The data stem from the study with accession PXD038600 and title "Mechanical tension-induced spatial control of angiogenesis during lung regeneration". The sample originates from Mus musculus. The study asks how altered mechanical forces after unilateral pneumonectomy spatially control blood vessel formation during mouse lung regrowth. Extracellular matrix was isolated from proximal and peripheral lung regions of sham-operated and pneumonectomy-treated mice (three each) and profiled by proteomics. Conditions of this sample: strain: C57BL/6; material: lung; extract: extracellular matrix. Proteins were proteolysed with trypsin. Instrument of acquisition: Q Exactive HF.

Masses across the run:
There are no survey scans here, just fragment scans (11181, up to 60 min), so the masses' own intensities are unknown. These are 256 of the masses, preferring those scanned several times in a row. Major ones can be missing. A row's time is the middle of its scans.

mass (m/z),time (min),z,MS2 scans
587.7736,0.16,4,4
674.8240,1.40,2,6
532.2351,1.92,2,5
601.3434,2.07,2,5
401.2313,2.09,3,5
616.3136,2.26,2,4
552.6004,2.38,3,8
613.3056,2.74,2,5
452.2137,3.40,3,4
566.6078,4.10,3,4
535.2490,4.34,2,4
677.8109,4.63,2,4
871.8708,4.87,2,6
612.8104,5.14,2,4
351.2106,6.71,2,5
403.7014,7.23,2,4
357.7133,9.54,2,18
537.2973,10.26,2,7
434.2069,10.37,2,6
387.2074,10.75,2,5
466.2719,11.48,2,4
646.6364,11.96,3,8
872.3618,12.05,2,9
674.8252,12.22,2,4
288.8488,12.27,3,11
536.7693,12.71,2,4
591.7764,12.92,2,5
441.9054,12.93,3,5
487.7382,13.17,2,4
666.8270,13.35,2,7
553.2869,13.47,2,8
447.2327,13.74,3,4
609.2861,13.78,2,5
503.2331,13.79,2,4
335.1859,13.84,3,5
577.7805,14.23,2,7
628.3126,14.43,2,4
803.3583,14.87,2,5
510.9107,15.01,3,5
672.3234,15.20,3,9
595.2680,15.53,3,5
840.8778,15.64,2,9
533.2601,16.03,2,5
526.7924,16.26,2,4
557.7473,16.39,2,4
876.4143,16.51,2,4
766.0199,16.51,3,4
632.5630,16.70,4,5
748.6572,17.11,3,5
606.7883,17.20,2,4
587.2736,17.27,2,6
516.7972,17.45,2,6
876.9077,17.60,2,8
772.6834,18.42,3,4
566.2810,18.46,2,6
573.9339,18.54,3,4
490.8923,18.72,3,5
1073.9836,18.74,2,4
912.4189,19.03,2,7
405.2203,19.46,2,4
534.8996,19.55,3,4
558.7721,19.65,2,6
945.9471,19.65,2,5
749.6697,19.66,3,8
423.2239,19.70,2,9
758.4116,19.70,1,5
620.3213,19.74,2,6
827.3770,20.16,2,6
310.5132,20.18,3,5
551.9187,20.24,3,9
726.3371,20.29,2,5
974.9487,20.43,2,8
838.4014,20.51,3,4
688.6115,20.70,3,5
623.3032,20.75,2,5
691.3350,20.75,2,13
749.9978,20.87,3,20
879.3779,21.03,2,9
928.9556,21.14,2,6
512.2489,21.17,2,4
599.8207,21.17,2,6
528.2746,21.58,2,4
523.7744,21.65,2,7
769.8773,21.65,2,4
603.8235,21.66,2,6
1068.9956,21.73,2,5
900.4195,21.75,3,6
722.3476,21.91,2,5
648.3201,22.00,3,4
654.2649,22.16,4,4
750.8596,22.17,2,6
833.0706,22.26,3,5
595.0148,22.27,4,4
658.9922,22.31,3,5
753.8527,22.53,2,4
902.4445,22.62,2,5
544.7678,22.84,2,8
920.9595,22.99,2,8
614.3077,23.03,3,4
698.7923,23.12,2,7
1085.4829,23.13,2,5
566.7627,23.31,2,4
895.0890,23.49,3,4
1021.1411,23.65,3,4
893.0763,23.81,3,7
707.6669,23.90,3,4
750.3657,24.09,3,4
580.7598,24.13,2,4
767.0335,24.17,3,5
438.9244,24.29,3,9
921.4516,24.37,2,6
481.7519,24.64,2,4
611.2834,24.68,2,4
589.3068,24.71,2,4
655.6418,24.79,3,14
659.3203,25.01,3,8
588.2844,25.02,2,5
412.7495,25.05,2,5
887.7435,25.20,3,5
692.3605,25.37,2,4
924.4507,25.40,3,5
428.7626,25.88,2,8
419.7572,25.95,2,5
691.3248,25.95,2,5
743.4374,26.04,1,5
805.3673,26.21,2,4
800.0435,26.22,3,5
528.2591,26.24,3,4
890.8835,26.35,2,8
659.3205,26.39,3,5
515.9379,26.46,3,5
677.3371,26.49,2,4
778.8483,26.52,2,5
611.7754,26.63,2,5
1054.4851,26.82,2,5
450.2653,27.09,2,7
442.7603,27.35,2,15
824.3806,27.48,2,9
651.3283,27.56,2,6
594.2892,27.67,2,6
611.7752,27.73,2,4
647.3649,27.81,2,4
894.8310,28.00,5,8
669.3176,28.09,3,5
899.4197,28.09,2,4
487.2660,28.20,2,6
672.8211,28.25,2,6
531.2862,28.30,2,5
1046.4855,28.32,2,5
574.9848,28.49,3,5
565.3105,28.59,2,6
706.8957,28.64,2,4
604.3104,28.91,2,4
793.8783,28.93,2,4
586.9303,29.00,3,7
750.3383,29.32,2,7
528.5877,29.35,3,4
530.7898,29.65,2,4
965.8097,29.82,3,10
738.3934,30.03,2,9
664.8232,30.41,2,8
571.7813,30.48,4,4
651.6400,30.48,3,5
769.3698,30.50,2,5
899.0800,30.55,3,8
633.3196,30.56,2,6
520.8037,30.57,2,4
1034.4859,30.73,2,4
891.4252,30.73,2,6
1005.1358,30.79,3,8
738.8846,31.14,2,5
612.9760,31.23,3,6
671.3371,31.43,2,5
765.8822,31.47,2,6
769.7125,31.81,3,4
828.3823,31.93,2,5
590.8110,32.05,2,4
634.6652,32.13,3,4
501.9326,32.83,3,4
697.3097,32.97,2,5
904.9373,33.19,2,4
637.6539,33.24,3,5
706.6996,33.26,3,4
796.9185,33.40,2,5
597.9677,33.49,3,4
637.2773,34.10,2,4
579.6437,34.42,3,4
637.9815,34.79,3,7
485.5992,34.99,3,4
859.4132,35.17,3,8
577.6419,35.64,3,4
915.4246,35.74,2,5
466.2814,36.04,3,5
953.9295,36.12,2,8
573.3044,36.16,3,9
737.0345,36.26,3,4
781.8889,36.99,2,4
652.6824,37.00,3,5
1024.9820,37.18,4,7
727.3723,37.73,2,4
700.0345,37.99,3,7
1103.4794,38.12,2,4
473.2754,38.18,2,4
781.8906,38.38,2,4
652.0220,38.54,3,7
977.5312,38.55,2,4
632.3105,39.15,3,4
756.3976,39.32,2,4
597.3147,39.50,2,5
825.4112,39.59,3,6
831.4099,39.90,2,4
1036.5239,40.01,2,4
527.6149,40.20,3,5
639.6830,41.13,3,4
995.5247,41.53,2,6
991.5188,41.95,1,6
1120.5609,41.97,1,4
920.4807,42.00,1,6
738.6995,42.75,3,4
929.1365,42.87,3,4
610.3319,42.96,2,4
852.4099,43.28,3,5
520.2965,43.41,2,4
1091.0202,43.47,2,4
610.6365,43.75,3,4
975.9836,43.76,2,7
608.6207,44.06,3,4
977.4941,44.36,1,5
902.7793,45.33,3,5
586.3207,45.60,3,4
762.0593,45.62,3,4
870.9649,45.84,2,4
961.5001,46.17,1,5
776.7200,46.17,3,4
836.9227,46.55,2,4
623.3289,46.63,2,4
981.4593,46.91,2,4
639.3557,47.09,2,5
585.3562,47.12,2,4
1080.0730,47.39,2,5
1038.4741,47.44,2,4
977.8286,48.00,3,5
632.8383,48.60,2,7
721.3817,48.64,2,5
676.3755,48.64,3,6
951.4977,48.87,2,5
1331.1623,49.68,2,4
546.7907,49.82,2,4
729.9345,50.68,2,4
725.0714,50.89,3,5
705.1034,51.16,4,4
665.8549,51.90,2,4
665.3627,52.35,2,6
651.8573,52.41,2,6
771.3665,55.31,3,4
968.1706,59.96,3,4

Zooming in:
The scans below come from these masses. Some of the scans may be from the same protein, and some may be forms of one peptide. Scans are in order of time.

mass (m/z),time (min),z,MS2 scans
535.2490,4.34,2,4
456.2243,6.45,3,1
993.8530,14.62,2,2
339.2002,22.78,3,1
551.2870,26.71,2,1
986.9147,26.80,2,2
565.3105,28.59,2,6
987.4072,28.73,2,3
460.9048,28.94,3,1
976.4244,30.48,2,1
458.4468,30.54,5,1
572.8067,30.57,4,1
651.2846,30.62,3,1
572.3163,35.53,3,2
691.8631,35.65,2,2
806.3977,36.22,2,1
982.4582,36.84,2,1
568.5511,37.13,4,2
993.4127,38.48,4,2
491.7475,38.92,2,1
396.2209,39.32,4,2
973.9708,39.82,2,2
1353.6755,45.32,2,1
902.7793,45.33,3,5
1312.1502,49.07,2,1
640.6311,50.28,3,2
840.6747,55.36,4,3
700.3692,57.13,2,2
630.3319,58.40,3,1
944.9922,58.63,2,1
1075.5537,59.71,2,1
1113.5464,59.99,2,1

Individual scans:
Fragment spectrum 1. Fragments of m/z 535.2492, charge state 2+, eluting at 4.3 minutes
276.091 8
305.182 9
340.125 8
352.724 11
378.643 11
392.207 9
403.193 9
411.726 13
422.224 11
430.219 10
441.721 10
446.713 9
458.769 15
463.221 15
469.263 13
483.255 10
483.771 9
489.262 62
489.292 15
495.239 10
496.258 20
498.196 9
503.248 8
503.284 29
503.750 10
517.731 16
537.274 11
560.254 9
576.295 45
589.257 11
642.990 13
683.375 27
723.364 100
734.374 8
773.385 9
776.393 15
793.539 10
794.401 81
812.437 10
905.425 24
Peak labels: 392.207 (y4+) | 489.262 (y5+) | 576.295 (y6+) | 723.364 (y7+) | 794.401 (y8+) | 776.393 (y8-H2O+) | 905.425 (y9-NH3+) | 503.248 (precursor-CH4SO++) | 403.193 (internal AFSP) | 503.750 (precursor-CH4SO++ iso1)
Interpretation: M(+15.99)QAFSPASSK
ID confidence: secure

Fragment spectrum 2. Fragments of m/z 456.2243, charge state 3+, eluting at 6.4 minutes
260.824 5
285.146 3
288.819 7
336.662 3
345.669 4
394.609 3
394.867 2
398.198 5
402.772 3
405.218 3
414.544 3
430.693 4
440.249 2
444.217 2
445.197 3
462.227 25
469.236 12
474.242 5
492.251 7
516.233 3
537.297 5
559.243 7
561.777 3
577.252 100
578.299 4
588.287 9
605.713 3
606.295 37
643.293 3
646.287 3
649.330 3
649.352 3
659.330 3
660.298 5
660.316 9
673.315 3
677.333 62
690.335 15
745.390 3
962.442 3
Peak labels: 462.227 (y4+) | 577.252 (y5+) | 690.335 (y6+) | 345.669 (y6++) | 962.442 (y9+) | 405.218 (b4+) | 492.251 (b5+) | 606.295 (b6+) | 677.333 (b7+) | 444.217 (y4-H2O+) | 445.197 (y4-NH3+) | 559.243 (y5-H2O+) | 673.315 (y6-NH3+) | 336.662 (y6-H2O++) | 474.242 (b5-H2O+) | 588.287 (b6-H2O+) | 659.330 (b7-H2O+) | 660.298 (b7-NH3+) | 578.299 (a6+) | 649.330 (a7+) | 398.198 (internal PVSN) | 469.236 (internal PVSNA)
Interpretation: AHPVSNAIDGTER
ID confidence: secure

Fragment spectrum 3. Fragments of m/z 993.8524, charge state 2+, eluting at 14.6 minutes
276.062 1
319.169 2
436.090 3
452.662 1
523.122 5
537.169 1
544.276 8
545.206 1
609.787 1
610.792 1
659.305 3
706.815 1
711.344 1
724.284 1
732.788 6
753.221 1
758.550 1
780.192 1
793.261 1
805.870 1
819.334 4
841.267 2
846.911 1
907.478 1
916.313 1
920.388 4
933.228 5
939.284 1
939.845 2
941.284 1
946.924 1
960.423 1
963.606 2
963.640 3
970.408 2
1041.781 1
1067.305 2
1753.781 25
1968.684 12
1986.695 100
Peak labels: 319.169 (y3+) | 544.276 (y5+) | 659.305 (y6+) | 819.334 (y7+) | 920.388 (y8+) | 732.788 (y13++) | 276.062 (b2+) | 436.090 (b3+) | 523.122 (b4+) | 1067.305 (b9+) | 724.284 (y13-NH3++) | 1986.695 (precursor+)
Interpretation: C(+57.02)DC(+57.02)SPC(+57.02)GTETC(+57.02)DPQSGR
ID confidence: secure

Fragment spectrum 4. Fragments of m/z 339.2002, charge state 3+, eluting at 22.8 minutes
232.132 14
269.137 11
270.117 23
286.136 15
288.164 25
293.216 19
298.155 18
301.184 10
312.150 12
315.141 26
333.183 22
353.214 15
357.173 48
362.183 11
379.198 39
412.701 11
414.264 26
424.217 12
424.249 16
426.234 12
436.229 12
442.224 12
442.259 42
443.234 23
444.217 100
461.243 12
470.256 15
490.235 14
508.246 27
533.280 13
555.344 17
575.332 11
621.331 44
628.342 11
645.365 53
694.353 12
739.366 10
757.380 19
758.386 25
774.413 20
Peak labels: 333.183 (y2+) | 461.243 (y3+) | 645.365 (y5+) | 774.413 (y6+) | 442.259 (b4+) | 555.344 (b5+) | 444.217 (y3-NH3+) | 628.342 (y5-NH3+) | 757.380 (y6-NH3+) | 379.198 (y6-NH3++) | 443.234 (y7-NH3++) | 353.214 (b3-H2O+) | 424.249 (b4-H2O+) | 426.234 (b7-H2O++) | 414.264 (a4+) | 315.141 (internal QW) | 442.224 (internal EALQ)
Interpretation: LKEALQWK
ID confidence: secure

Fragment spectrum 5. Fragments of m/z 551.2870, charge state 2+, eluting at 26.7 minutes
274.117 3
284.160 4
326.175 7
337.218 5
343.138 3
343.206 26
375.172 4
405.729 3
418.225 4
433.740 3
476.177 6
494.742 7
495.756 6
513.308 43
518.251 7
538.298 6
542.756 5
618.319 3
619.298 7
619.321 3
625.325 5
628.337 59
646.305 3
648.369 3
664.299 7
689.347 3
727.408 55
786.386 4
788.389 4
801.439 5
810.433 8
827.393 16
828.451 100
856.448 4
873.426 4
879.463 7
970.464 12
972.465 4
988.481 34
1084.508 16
Peak labels: 343.206 (y3+) | 513.308 (y5+) | 628.337 (y6+) | 727.408 (y7+) | 828.451 (y8+) | 988.481 (y9+) | 494.742 (y9++) | 274.117 (b2+) | 375.172 (b3+) | 326.175 (y3-NH3+) | 810.433 (y8-H2O+) | 405.729 (y8-H2O++) | 970.464 (y9-H2O+) | 476.177 (internal C(+57.02)TVD)
Interpretation: IC(+57.02)TVDGIPAR
ID confidence: secure

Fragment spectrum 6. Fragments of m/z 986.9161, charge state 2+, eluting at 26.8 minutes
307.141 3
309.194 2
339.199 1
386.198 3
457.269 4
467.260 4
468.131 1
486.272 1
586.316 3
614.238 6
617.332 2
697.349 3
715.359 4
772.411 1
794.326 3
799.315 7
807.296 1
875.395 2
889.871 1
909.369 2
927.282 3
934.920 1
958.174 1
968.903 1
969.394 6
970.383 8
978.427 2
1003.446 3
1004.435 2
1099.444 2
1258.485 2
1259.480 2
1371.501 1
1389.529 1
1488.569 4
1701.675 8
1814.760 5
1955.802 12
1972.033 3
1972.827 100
Peak labels: 307.141 (y2+) | 614.238 (y4+) | 799.315 (y6+) | 970.383 (y8+) | 1258.485 (y10+) | 1488.569 (y12+) | 794.326 (y13++) | 1701.675 (y15+) | 1814.760 (y16+) | 386.198 (b5+) | 586.316 (b7+) | 715.359 (b8+) | 875.395 (b9+) | 1003.446 (b10+) | 467.260 (b6-H2O+) | 697.349 (b8-H2O+) | 1972.827 (precursor+) | 468.131 (internal C(+57.02)FC(+57.02)) | 1259.480 (y10+ iso1)
Interpretation: GTLGGVTEC(+57.02)QGNGQC(+57.02)FC(+57.02)K
ID confidence: secure

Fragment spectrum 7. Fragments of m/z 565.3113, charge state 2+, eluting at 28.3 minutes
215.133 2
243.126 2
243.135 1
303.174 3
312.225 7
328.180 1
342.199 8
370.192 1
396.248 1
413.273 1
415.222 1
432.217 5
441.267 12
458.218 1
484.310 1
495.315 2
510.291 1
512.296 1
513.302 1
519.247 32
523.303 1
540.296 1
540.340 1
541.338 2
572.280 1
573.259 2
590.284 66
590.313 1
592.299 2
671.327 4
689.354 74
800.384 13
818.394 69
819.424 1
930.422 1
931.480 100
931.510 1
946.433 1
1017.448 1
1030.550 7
Peak labels: 303.174 (y3+) | 432.217 (y4+) | 519.247 (y5+) | 590.284 (y6+) | 689.354 (y7+) | 818.394 (y8+) | 931.480 (y9+) | 1030.550 (y10+) | 312.225 (b3+) | 441.267 (b4+) | 540.340 (b5+) | 572.280 (y6-H2O+) | 573.259 (y6-NH3+) | 800.384 (y8-H2O+) | 413.273 (a4+) | 342.199 (internal VLE)
Interpretation: VVLEVASEAGR
ID confidence: secure

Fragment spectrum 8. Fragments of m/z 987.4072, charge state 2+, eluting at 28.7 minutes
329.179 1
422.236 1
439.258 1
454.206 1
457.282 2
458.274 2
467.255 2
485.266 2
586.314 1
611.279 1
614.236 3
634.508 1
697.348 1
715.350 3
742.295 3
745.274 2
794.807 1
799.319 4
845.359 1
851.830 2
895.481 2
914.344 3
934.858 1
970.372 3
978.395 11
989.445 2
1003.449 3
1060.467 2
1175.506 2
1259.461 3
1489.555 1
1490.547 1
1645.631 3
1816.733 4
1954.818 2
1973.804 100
Against scan 6, the neutral mass is about 0.98 Da heavier. The peaks in common include that scan's b7+, b8+, b10+, y4+ and y6+. Shifted by that mass, divided by the ion's charge: that scan's y10+ to 1259.461, y12+ to 1489.555, y13++ to 794.807.
Peak labels: 454.206 (y3+) | 614.236 (y4+) | 742.295 (y5+) | 799.319 (y6+) | 914.344 (y7+) | 1259.461 (y10+) | 1489.555 (y12+) | 745.274 (y12++) | 794.807 (y13++) | 1645.631 (y14+) | 851.830 (y15++) | 329.179 (b4+) | 485.266 (b6+) | 586.314 (b7+) | 715.350 (b8+) | 1003.449 (b10+) | 1060.467 (b11+) | 1175.506 (b12+) | 467.255 (b6-H2O+) | 697.348 (b8-H2O+) | 978.395 (precursor-H2O++) | 1973.804 (precursor+) | 1490.547 (y12+ iso1)
Interpretation: GTLGGVTEC(+57.02)QGN(+0.98)GQC(+57.02)FC(+57.02)K
ID confidence: secure

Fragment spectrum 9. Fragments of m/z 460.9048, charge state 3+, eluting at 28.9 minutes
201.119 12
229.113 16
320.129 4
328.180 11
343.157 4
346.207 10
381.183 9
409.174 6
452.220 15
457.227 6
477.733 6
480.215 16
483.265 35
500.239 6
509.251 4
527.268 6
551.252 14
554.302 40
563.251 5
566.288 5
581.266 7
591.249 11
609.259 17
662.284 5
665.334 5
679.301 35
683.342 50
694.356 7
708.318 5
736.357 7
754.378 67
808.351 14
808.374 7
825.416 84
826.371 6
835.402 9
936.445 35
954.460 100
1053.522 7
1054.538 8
Peak labels: 346.207 (y3+) | 483.265 (y4+) | 554.302 (y5+) | 683.342 (y6+) | 754.378 (y7+) | 825.416 (y8+) | 954.460 (y9+) | 477.733 (y9++) | 1053.522 (y10+) | 527.268 (y10++) | 328.180 (b3+) | 665.334 (y6-H2O+) | 936.445 (y9-H2O+) | 509.251 (b10-H2O++) | 343.157 (internal AAEA) | 457.227 (internal DLVE)
Interpretation: VDLVEAAEAHAQK
ID confidence: secure

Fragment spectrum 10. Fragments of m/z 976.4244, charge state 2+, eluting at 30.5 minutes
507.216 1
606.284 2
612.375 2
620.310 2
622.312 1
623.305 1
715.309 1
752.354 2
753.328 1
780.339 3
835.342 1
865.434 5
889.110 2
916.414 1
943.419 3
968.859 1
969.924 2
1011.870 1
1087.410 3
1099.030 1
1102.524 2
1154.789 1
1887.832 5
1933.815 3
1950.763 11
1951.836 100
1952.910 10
Peak labels: 620.310 (y5+) | 780.339 (y6+) | 1087.410 (y8+) | 623.305 (b7+) | 752.354 (b8+) | 865.434 (b9+) | 507.216 (b6-NH3+) | 606.284 (b7-NH3+) | 1951.836 (precursor+)
Interpretation: GPPASNVELC(+57.02)M(+15.99)C(+57.02)PANYR
ID confidence: probable

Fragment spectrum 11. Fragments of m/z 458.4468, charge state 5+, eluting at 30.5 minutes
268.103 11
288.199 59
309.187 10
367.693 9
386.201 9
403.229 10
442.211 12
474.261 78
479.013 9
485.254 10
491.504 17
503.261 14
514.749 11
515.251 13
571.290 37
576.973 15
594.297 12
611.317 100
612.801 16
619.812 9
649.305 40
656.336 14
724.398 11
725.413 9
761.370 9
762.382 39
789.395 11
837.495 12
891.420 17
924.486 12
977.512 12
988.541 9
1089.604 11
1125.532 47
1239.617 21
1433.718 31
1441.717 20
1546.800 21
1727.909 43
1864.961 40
Peak labels: 288.199 (y2+) | 403.229 (y3+) | 474.261 (y4+) | 611.317 (y5+) | 724.398 (y6+) | 837.495 (y7+) | 1727.909 (y14+) | 1864.961 (y15+) | 386.201 (y3-NH3+) | 594.297 (y5-NH3+) | 924.486 (y15-NH3++) | 309.187 (b3-H2O+) | 1433.718 (b12-H2O+) | 1546.800 (b13-H2O+) | 485.254 (internal EIEL)
Interpretation: QVVPHEHRPEIELLHADLR
ID confidence: probable

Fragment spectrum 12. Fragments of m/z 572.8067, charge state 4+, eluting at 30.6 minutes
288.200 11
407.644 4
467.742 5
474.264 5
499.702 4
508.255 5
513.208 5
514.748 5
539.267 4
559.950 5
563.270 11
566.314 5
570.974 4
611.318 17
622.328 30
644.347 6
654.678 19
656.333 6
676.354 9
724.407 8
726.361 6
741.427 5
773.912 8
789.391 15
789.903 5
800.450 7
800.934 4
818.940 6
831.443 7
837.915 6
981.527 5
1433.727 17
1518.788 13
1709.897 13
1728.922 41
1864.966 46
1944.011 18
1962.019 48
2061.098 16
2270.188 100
The same neutral mass as scan 11, in a different charge state and at about the same time. Recurring here: scan 11's y2+, y4+, y5+, y6+ and y15+.
Peak labels: 288.200 (y2+) | 474.264 (y4+) | 611.318 (y5+) | 724.407 (y6+) | 1864.966 (y15+) | 622.328 (y15+++) | 1962.019 (y16+) | 654.678 (y16+++) | 2061.098 (y17+) | 726.361 (b12++) | 644.347 (y11-H2O++) | 1709.897 (y14-H2O+) | 1944.011 (y16-H2O+) | 1433.727 (b12-H2O+) | 773.912 (b13-H2O++)
Interpretation: QVVPHEHRPEIELLHADLR
ID confidence: probable

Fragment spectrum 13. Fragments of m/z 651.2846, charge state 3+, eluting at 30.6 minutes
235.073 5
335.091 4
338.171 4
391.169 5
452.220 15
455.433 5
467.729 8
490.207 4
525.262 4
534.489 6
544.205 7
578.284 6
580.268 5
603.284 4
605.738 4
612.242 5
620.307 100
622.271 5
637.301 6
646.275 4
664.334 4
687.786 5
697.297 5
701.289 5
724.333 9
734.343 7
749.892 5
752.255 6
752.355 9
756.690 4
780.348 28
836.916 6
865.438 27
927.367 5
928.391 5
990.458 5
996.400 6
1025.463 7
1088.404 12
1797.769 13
Same neutral mass as scan 10, in a different charge state and at about the same time. The peaks in common include that scan's b8+, b9+, y5+ and y6+.
Peak labels: 452.220 (y3+) | 620.307 (y5+) | 780.348 (y6+) | 927.367 (y7+) | 544.205 (y8++) | 1797.769 (y15+) | 752.355 (b8+) | 865.438 (b9+) | 1025.463 (b10+) | 603.284 (y5-NH3+) | 734.343 (b8-H2O+)
Interpretation: GPPASNVELC(+57.02)M(+15.99)C(+57.02)PANYR
ID confidence: probable

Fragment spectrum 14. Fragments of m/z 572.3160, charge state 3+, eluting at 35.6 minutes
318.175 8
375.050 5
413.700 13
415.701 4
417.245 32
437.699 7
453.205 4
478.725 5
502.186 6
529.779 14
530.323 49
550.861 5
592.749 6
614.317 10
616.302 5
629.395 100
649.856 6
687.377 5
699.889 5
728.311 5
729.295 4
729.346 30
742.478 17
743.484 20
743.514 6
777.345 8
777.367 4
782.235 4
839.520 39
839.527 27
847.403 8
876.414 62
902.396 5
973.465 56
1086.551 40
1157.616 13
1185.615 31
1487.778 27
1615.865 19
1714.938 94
Peak labels: 318.175 (y3+) | 417.245 (y4+) | 530.323 (y5+) | 629.395 (y6+) | 742.478 (y7+) | 839.527 (y8+) | 1487.778 (y13+) | 1615.865 (y14+) | 614.317 (b5+) | 729.346 (b6+) | 876.414 (b7+) | 973.465 (b8+) | 1086.551 (b9+) | 1185.615 (b10+) | 649.856 (b11++) | 478.725 (b8-NH3++) | 1157.616 (a10+) | 1714.938 (precursor+) | 502.186 (internal DRDD)
Interpretation: VKDRDDFPIVLVGNK
ID confidence: secure

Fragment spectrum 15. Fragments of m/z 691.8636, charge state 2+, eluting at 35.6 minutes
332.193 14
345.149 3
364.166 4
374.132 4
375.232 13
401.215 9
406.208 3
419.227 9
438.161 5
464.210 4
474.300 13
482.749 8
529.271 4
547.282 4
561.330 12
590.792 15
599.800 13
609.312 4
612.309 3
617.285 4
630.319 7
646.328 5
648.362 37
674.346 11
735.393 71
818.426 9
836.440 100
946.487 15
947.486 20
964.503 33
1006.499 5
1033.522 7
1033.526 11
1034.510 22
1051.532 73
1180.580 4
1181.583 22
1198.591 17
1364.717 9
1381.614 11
Peak labels: 375.232 (y3+) | 474.300 (y4+) | 561.330 (y5+) | 648.362 (y6+) | 735.393 (y7+) | 836.440 (y8+) | 964.503 (y9+) | 482.749 (y9++) | 1051.532 (y10+) | 1198.591 (y11+) | 599.800 (y11++) | 332.193 (b3+) | 419.227 (b4+) | 547.282 (b5+) | 818.426 (y8-H2O+) | 946.487 (y9-H2O+) | 1033.526 (y10-H2O+) | 1034.510 (y10-NH3+) | 1180.580 (y11-H2O+) | 1181.583 (y11-NH3+) | 590.792 (y11-H2O++) | 401.215 (b4-H2O+) | 529.271 (b5-H2O+) | 630.319 (b6-H2O+) | 464.210 (internal FSQT)
Interpretation: ALFSQTSSSVSLR
ID confidence: secure

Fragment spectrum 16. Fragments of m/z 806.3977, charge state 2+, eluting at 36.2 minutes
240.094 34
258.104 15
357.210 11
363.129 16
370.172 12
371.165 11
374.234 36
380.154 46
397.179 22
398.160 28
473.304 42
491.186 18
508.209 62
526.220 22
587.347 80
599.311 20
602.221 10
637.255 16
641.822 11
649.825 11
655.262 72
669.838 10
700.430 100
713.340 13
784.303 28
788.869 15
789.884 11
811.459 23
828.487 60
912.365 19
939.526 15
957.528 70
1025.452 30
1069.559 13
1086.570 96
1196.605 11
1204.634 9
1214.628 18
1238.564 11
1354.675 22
Peak labels: 374.234 (y3+) | 473.304 (y4+) | 587.347 (y5+) | 700.430 (y6+) | 828.487 (y7+) | 957.528 (y8+) | 1086.570 (y9+) | 1214.628 (y10+) | 240.094 (b2+) | 398.160 (b4+) | 526.220 (b5+) | 655.262 (b6+) | 784.303 (b7+) | 912.365 (b8+) | 1025.452 (b9+) | 1238.564 (b11+) | 357.210 (y3-NH3+) | 811.459 (y7-NH3+) | 939.526 (y8-H2O+) | 1196.605 (y10-H2O+) | 599.311 (y10-NH3++) | 649.825 (y11-NH3++) | 1354.675 (y12-H2O+) | 380.154 (b4-H2O+) | 508.209 (b5-H2O+) | 637.255 (b6-H2O+) | 258.104 (internal QE)
Interpretation: (-17.03)-QQGTQEEQLNVNLK
ID confidence: secure

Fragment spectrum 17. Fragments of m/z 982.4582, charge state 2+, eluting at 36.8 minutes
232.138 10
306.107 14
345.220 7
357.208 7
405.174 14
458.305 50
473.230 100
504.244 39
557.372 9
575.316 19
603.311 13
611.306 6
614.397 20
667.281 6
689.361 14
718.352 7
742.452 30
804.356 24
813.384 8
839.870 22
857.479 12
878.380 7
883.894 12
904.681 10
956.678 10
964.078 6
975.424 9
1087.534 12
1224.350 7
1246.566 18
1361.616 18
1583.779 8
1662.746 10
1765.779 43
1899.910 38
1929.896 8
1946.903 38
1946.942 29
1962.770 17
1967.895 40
Peak labels: 232.138 (y2+) | 345.220 (y3+) | 458.305 (y4+) | 557.372 (y5+) | 614.397 (y6+) | 742.452 (y7+) | 857.479 (y8+) | 1246.566 (y11+) | 1361.616 (y12+) | 804.356 (y14++) | 839.870 (y15++) | 1765.779 (y16+) | 357.208 (b4+) | 504.244 (b5+) | 603.311 (b6+) | 718.352 (b7+) | 878.380 (b8+) | 575.316 (a6+) | 306.107 (internal SAM(+15.99)) | 405.174 (internal VSAM(+15.99))
Interpretation: VVSAM(+15.99)VN(+0.98)C(+57.02)NDDQGVLLGR
ID confidence: probable
Other contenders: VVSAM(+15.99)VNC(+57.02)N(+0.98)DDQGVLLGR (outside chance)
These differ only in where the modification sits.

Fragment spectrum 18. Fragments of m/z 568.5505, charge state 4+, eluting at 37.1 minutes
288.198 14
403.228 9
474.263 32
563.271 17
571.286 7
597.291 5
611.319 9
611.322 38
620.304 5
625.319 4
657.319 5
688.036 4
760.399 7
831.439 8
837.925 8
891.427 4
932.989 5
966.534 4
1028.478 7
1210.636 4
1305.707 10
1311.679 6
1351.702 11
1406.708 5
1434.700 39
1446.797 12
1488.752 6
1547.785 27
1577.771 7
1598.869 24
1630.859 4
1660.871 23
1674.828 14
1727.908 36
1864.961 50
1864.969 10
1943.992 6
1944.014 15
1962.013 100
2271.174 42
Relative to scan 11, this peptide measures about 17.02 Da lighter. The peaks in common include scan 11's y2+, y3+, y4+, y5+, y14+ and y15+.
Peak labels: 288.198 (y2+) | 403.228 (y3+) | 474.263 (y4+) | 611.322 (y5+) | 966.534 (y8+) | 1305.707 (y11+) | 1598.869 (y13+) | 1727.908 (y14+) | 1864.969 (y15+) | 932.989 (y15++) | 1962.013 (y16+) | 1434.700 (b12+) | 1547.785 (b13+) | 1660.871 (b14+) | 1944.014 (y16-H2O+) | 1406.708 (a12+) | 2271.174 (precursor+) | 657.319 (internal PHEHR)
Interpretation: (-17.03)-QVVPHEHRPEIELLHADLR
ID confidence: secure

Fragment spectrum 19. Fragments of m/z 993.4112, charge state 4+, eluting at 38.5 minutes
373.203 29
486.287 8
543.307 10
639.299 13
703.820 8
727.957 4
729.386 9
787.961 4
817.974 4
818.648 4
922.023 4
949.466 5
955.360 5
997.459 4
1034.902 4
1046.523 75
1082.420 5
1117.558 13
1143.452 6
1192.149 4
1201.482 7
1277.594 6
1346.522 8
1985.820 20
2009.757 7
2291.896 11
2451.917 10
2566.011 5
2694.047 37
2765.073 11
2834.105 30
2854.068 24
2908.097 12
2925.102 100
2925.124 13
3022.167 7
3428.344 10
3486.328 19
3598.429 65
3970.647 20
Peak labels: 373.203 (y3+) | 486.287 (y4+) | 543.307 (y5+) | 729.386 (y6+) | 949.466 (y8+) | 1046.523 (y9+) | 1117.558 (y10+) | 1277.594 (y11+) | 639.299 (y11++) | 703.820 (y12++) | 2009.757 (b18+) | 1082.420 (b20++) | 2291.896 (b21+) | 2451.917 (b22+) | 817.974 (b22+++) | 2694.047 (b24+) | 2854.068 (b25+) | 2925.124 (b26+) | 3022.167 (b27+) | 3428.344 (b30+) | 1143.452 (b30+++) | 3598.429 (b32+) | 2908.097 (b26-NH3+) | 1985.820 (precursor++) | 3970.647 (precursor+)
Interpretation: GSEC(+57.02)HPQSGQC(+57.02)HC(+57.02)QPGTTGPQC(+57.02)LEC(+57.02)APGYWGLPEK
ID confidence: probable

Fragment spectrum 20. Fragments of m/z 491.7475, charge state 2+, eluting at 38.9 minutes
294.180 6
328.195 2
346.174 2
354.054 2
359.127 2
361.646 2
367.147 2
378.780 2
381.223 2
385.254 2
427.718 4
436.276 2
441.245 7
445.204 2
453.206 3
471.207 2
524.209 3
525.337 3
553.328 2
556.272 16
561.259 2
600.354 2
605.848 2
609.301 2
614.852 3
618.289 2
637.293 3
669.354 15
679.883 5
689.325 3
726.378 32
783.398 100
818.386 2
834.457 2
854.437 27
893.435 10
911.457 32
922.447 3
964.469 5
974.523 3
Peak labels: no assignments
Interpretation: no confident match

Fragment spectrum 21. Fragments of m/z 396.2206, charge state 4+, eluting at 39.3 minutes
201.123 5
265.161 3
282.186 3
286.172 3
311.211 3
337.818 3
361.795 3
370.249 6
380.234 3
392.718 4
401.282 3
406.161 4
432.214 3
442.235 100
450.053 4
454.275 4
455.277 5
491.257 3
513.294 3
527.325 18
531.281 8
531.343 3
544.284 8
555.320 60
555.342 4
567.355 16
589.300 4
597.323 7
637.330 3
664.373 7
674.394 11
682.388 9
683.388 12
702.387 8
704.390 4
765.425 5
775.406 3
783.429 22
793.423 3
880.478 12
Peak labels: 454.275 (y4+) | 567.355 (y5+) | 682.388 (y6+) | 783.429 (y7+) | 880.478 (y8+) | 442.235 (b4+) | 555.320 (b5+) | 702.387 (b6+) | 664.373 (y6-H2O+) | 765.425 (y7-H2O+) | 527.325 (a5+) | 674.394 (a6+) | 597.323 (internal PTDIGL)
Interpretation: ARVDLFPTDIGLHK
ID confidence: secure

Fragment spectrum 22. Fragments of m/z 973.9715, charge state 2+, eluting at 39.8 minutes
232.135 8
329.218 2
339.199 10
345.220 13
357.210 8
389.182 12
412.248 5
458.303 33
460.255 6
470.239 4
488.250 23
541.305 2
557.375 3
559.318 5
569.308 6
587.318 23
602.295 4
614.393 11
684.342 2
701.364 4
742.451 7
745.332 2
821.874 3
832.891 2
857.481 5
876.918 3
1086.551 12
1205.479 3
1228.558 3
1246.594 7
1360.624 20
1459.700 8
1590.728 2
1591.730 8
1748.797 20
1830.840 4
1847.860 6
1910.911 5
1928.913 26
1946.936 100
Relative to scan 17, the neutral mass is about 16.97 Da lighter. Shared peaks include scan 17's b4+, y2+, y3+, y4+, y5+, y6+, y7+ and y8+. Shifted by that mass: that scan's b7+ to 701.364, y16+ to 1748.797.
Peak labels: 232.135 (y2+) | 345.220 (y3+) | 458.303 (y4+) | 557.375 (y5+) | 614.393 (y6+) | 742.451 (y7+) | 857.481 (y8+) | 1086.551 (y10+) | 1246.594 (y11+) | 1360.624 (y12+) | 1459.700 (y13+) | 1590.728 (y14+) | 1748.797 (y16+) | 1847.860 (y17+) | 357.210 (b4+) | 488.250 (b5+) | 587.318 (b6+) | 701.364 (b7+) | 1205.479 (b11+) | 1228.558 (y11-H2O+) | 1830.840 (y17-NH3+) | 339.199 (b4-H2O+) | 470.239 (b5-H2O+) | 569.308 (b6-H2O+) | 684.342 (b7-NH3+) | 329.218 (a4+) | 460.255 (a5+) | 1946.936 (precursor+) | 389.182 (internal VSAM)
Interpretation: VVSAMVNC(+57.02)NDDQGVLLGR
ID confidence: secure

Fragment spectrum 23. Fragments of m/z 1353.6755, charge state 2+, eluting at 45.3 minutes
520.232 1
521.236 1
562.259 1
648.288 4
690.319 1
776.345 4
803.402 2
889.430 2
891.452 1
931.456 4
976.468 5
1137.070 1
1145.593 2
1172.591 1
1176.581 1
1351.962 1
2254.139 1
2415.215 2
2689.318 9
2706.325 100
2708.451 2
Peak labels: 520.232 (y4+) | 648.288 (y5+) | 776.345 (y6+) | 889.430 (y7+) | 976.468 (y8+) | 1176.581 (y10+) | 1137.070 (y19++) | 1172.591 (y20++) | 2415.215 (y21+) | 562.259 (b5+) | 690.319 (b6+) | 803.402 (b7+) | 931.456 (b8+) | 1145.593 (b10+) | 2706.325 (precursor+)
Interpretation: YQAAQQLQTLEQQSISLQQDTER
ID confidence: probable

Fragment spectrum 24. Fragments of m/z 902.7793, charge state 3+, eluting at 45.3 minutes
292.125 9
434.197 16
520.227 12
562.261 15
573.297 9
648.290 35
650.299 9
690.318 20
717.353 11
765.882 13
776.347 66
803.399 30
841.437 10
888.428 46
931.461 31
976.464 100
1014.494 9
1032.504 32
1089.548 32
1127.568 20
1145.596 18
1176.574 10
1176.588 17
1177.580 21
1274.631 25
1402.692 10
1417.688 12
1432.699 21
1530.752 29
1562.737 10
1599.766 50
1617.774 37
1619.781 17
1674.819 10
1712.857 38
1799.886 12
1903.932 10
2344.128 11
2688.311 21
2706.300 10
Same neutral mass as scan 23, at another charge and at about the same time. Shared peaks include scan 23's b7+, b8+, b10+, y4+, y5+, y6+, y8+ and y10+.
Peak labels: 520.227 (y4+) | 648.290 (y5+) | 776.347 (y6+) | 976.464 (y8+) | 1089.548 (y9+) | 1176.588 (y10+) | 1432.699 (y12+) | 1674.819 (y14+) | 888.428 (y15++) | 1903.932 (y16+) | 2344.128 (y20+) | 292.125 (b2+) | 434.197 (b4+) | 562.261 (b5+) | 690.318 (b6+) | 803.399 (b7+) | 931.461 (b8+) | 1032.504 (b9+) | 1145.596 (b10+) | 1274.631 (b11+) | 1402.692 (b12+) | 1530.752 (b13+) | 1617.774 (b14+) | 1014.494 (b9-H2O+) | 1127.568 (b10-H2O+) | 1599.766 (b14-H2O+) | 1712.857 (b15-H2O+) | 1799.886 (b16-H2O+)
Interpretation: YQAAQQLQTLEQQSISLQQDTER
ID confidence: secure

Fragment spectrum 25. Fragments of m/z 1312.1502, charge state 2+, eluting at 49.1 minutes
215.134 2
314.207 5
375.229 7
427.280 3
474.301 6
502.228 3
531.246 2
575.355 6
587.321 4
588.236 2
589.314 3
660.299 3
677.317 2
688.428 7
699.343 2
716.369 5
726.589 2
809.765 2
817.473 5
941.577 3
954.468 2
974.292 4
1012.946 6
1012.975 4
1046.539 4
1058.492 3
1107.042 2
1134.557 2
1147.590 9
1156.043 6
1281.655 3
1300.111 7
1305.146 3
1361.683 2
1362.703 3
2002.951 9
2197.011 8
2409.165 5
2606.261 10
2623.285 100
Peak labels: 375.229 (y3+) | 474.301 (y4+) | 575.355 (y5+) | 688.428 (y6+) | 817.473 (y7+) | 1046.539 (y9+) | 1147.590 (y10+) | 1361.683 (y12+) | 954.468 (y17++) | 2197.011 (y19+) | 2409.165 (y21+) | 314.207 (b3+) | 587.321 (b5+) | 716.369 (b6+) | 2623.285 (precursor+) | 502.228 (internal VLC(+57.02)E)
Interpretation: TLVLC(+57.02)EGQTM(+15.99)LDVTDNELTVTVR
ID confidence: secure

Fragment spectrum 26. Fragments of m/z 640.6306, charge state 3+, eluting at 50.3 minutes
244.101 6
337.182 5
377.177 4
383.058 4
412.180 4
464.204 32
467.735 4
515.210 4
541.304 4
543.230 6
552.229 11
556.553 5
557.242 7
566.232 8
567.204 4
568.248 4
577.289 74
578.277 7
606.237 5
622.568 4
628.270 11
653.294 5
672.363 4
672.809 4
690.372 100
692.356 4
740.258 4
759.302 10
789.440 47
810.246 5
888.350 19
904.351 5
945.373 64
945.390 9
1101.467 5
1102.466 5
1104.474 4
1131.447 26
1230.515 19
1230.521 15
Peak labels: 377.177 (y3+) | 464.204 (y4+) | 577.289 (y5+) | 690.372 (y6+) | 789.440 (y7+) | 628.270 (b5+) | 759.302 (b6+) | 888.350 (b7+) | 945.373 (b8+) | 1131.447 (b9+) | 566.232 (b9++) | 1230.521 (b10+) | 672.363 (y6-H2O+) | 337.182 (y6-NH3++)
Interpretation: HEFVDMEGWVLLSSDR
ID confidence: secure

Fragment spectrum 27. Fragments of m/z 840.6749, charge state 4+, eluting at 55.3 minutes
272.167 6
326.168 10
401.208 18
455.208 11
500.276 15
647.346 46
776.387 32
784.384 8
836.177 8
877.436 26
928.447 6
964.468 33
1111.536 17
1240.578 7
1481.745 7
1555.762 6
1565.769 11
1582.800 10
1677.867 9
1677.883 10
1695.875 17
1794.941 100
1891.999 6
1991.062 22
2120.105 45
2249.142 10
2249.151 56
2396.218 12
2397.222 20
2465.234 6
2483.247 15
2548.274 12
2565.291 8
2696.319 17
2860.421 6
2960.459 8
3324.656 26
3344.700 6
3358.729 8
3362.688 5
Peak labels: 272.167 (y2+) | 401.208 (y3+) | 500.276 (y4+) | 647.346 (y5+) | 776.387 (y6+) | 877.436 (y7+) | 964.468 (y8+) | 1111.536 (y9+) | 1240.578 (y10+) | 1481.745 (b13+) | 1582.800 (b14+) | 1695.875 (b15+) | 1794.941 (b16+) | 1891.999 (b17+) | 1991.062 (b18+) | 2120.105 (b19+) | 2249.151 (b20+) | 2396.218 (b21+) | 2483.247 (b22+) | 2860.421 (b25+) | 1677.867 (b15-H2O+) | 2465.234 (b22-H2O+) | 2696.319 (b24-NH3+) | 836.177 (precursor-H2O++++) | 326.168 (internal PVE) | 455.208 (internal PVEE) | 2397.222 (b21+ iso1)
Interpretation: LTAEQAHFFLHSVTLVPVEEFSTEFVEPR
ID confidence: secure

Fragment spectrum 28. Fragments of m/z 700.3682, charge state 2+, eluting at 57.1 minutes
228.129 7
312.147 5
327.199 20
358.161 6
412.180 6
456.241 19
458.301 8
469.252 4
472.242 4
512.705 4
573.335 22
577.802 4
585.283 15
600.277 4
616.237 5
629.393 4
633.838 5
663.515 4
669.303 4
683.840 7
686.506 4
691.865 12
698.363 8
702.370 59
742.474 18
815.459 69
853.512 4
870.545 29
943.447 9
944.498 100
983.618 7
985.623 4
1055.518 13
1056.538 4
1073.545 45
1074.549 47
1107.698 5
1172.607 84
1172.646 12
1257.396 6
Peak labels: 458.301 (y4+) | 573.335 (y5+) | 702.370 (y6+) | 815.459 (y7+) | 944.498 (y8+) | 1073.545 (y9+) | 1172.607 (y10+) | 228.129 (b2+) | 327.199 (b3+) | 456.241 (b4+) | 585.283 (b5+) | 698.363 (b6+) | 1055.518 (b9+) | 577.802 (y10-H2O++) | 691.865 (precursor-NH3++) | 358.161 (internal VEE) | 1074.549 (y9+ iso1)
Interpretation: NIVEEIEDLVAR
ID confidence: secure

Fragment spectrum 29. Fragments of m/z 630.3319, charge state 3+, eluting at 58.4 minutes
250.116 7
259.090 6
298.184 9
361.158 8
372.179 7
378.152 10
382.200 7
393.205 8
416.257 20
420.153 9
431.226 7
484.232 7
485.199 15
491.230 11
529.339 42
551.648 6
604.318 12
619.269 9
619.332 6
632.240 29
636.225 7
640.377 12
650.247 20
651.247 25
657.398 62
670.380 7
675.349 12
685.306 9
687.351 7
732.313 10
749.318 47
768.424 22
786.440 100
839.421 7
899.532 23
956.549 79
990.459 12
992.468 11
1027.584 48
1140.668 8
Peak labels: 416.257 (y3+) | 529.339 (y4+) | 657.398 (y5+) | 786.440 (y6+) | 899.532 (y7+) | 956.549 (y8+) | 1027.584 (y9+) | 1140.668 (y10+) | 259.090 (b2+) | 372.179 (b3+) | 650.247 (b5+) | 749.318 (b6+) | 990.459 (b9+) | 640.377 (y5-NH3+) | 768.424 (y6-H2O+) | 485.199 (b4-H2O+) | 632.240 (b5-H2O+) | 378.152 (internal MM(+15.99)V) | 491.230 (internal LMM(+15.99)V)
Interpretation: EELMM(+15.99)VLAGLEQLQIR
ID confidence: probable
Other contenders: EELM(+15.99)MVLAGLEQLQIR (outside chance)
These differ only in where the modification sits.

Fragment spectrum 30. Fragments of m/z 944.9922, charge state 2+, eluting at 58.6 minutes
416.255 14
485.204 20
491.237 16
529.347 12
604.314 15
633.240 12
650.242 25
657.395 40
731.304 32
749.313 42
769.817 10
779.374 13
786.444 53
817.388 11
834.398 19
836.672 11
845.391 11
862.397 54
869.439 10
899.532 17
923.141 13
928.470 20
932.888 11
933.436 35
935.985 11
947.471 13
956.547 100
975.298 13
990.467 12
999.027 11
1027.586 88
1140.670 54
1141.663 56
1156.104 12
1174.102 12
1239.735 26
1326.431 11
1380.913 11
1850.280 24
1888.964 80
The same neutral mass as scan 29, at another charge and at about the same time. Shared peaks include that scan's y3+, y4+, y5+, y6+, y7+, y8+, y9+ and y10+.
Peak labels: 416.255 (y3+) | 529.347 (y4+) | 657.395 (y5+) | 786.444 (y6+) | 899.532 (y7+) | 956.547 (y8+) | 1027.586 (y9+) | 1140.670 (y10+) | 1239.735 (y11+) | 650.242 (b5+) | 749.313 (b6+) | 862.397 (b7+) | 933.436 (b8+) | 990.467 (b9+) | 485.204 (b4-H2O+) | 731.304 (b6-H2O+) | 869.439 (b8-CH4SO+) | 935.985 (precursor-H2O++)
Interpretation: EELMM(+15.99)VLAGLEQLQIR
ID confidence: secure

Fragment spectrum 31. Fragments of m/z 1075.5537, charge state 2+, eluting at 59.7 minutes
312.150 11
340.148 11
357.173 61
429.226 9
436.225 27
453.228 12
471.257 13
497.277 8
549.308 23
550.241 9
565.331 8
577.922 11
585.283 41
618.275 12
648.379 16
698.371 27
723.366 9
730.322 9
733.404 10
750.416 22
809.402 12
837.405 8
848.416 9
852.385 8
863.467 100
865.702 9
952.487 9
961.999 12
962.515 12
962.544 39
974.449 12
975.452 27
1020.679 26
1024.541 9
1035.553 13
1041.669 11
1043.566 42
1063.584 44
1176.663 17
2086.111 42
Peak labels: 436.225 (y3+) | 549.308 (y4+) | 648.379 (y5+) | 863.467 (y7+) | 962.544 (y8+) | 1063.584 (y9+) | 1176.663 (y10+) | 357.173 (b3+) | 585.283 (b5+) | 698.371 (b6+) | 974.449 (b8+) | 952.487 (y16-H2O++) | 340.148 (b3-NH3+) | 453.228 (b4-NH3+) | 809.402 (b7-H2O+)
Interpretation: DIQLDLEM(+15.99)ITVNTVINFR
ID confidence: secure

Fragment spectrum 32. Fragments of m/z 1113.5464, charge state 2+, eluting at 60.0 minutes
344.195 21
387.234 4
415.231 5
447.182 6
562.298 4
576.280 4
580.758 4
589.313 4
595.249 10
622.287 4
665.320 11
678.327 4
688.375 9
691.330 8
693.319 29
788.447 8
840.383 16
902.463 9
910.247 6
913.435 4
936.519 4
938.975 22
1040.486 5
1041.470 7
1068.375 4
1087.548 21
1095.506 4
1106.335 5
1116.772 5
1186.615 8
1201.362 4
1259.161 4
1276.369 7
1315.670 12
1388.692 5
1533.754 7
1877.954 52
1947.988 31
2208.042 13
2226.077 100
Peak labels: 589.313 (y4+) | 688.375 (y5+) | 902.463 (y7+) | 1087.548 (y9+) | 1186.615 (y10+) | 1315.670 (y11+) | 1533.754 (y13+) | 938.975 (y16++) | 1947.988 (y17+) | 447.182 (b4+) | 693.319 (b6+) | 840.383 (b7+) | 1040.486 (b9+) | 2226.077 (precursor+) | 344.195 (internal PFV) | 415.231 (internal APFV) | 562.298 (internal PFVFA)
Interpretation: YDAPFVFAEVNADVVDWIR
ID confidence: secure

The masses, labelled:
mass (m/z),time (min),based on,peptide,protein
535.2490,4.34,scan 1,M(+15.99)QAFSPASSK,Lama5
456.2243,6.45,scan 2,AHPVSNAIDGTER,Lama5
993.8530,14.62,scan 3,C(+57.02)DC(+57.02)SPC(+57.02)GTETC(+57.02)DPQSGR,Lama5
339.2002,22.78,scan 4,LKEALQWK,Lama5
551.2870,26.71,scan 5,IC(+57.02)TVDGIPAR,Rras
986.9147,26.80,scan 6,GTLGGVTEC(+57.02)QGNGQC(+57.02)FC(+57.02)K,Lama5
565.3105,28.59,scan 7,VVLEVASEAGR,Lama5
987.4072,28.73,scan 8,GTLGGVTEC(+57.02)QGN(+0.98)GQC(+57.02)FC(+57.02)K,Lama5
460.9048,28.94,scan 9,VDLVEAAEAHAQK,Lama5
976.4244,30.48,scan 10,GPPASNVELC(+57.02)M(+15.99)C(+57.02)PANYR,Lama5
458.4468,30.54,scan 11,QVVPHEHRPEIELLHADLR,Lama5
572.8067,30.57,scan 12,QVVPHEHRPEIELLHADLR,Lama5
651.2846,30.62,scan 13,GPPASNVELC(+57.02)M(+15.99)C(+57.02)PANYR,Lama5
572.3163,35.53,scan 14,VKDRDDFPIVLVGNK,Rras
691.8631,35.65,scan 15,ALFSQTSSSVSLR,Lama5
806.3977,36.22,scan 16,(-17.03)-QQGTQEEQLNVNLK,Bcam
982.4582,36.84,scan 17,VVSAM(+15.99)VN(+0.98)C(+57.02)NDDQGVLLGR (site uncertain),Tgm2
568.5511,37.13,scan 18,(-17.03)-QVVPHEHRPEIELLHADLR,Lama5
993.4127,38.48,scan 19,GSEC(+57.02)HPQSGQC(+57.02)HC(+57.02)QPGTTGPQC(+57.02)LEC(+57.02)APGYWGLPEK,Lama5
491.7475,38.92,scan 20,unknown,-
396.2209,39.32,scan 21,ARVDLFPTDIGLHK,Tgm2
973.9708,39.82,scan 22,VVSAMVNC(+57.02)NDDQGVLLGR,Tgm2
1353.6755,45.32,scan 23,YQAAQQLQTLEQQSISLQQDTER,Lama5
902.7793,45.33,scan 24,YQAAQQLQTLEQQSISLQQDTER,Lama5
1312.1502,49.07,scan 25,TLVLC(+57.02)EGQTM(+15.99)LDVTDNELTVTVR,Lama5
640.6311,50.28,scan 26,HEFVDMEGWVLLSSDR,Lama5
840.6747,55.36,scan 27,LTAEQAHFFLHSVTLVPVEEFSTEFVEPR,Lama5
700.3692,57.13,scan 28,NIVEEIEDLVAR,Rpn2
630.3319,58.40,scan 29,EELMM(+15.99)VLAGLEQLQIR (site uncertain),Lama5
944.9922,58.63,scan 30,EELMM(+15.99)VLAGLEQLQIR,Lama5
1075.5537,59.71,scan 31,DIQLDLEM(+15.99)ITVNTVINFR,Fbln5
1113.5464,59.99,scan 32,YDAPFVFAEVNADVVDWIR,Tgm2

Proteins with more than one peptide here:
- Scans 1, 2, 3, 4, 6, 7, 8, 9, 10, 11, 12, 13, 15, 18, 19, 23, 24, 25, 26, 27, 29 and 30: 16 peptides of Laminin subunit alpha-5 (Lama5, Q61001). These scans cover residues 119-131, 788-805, 1180-1208, 1347-1369, 1650-1684, 1782-1810, 1812-1839, 2025-2041, 2080-2114, 2229-2251, 2411-2418 and 2474-2496 of its 3718 residues.
- Scans 5 and 14: 2 peptides of Ras-related protein R-Ras (Rras, P10833). These scans cover residues 69-78 and 129-143 of its 218 residues.
- Scans 17, 21, 22 and 32: 3 peptides of Protein-glutamine gamma-glutamyltransferase 2 (Tgm2, P21981). These scans cover residues 223-240, 388-406 and 649-662 of its 686 residues.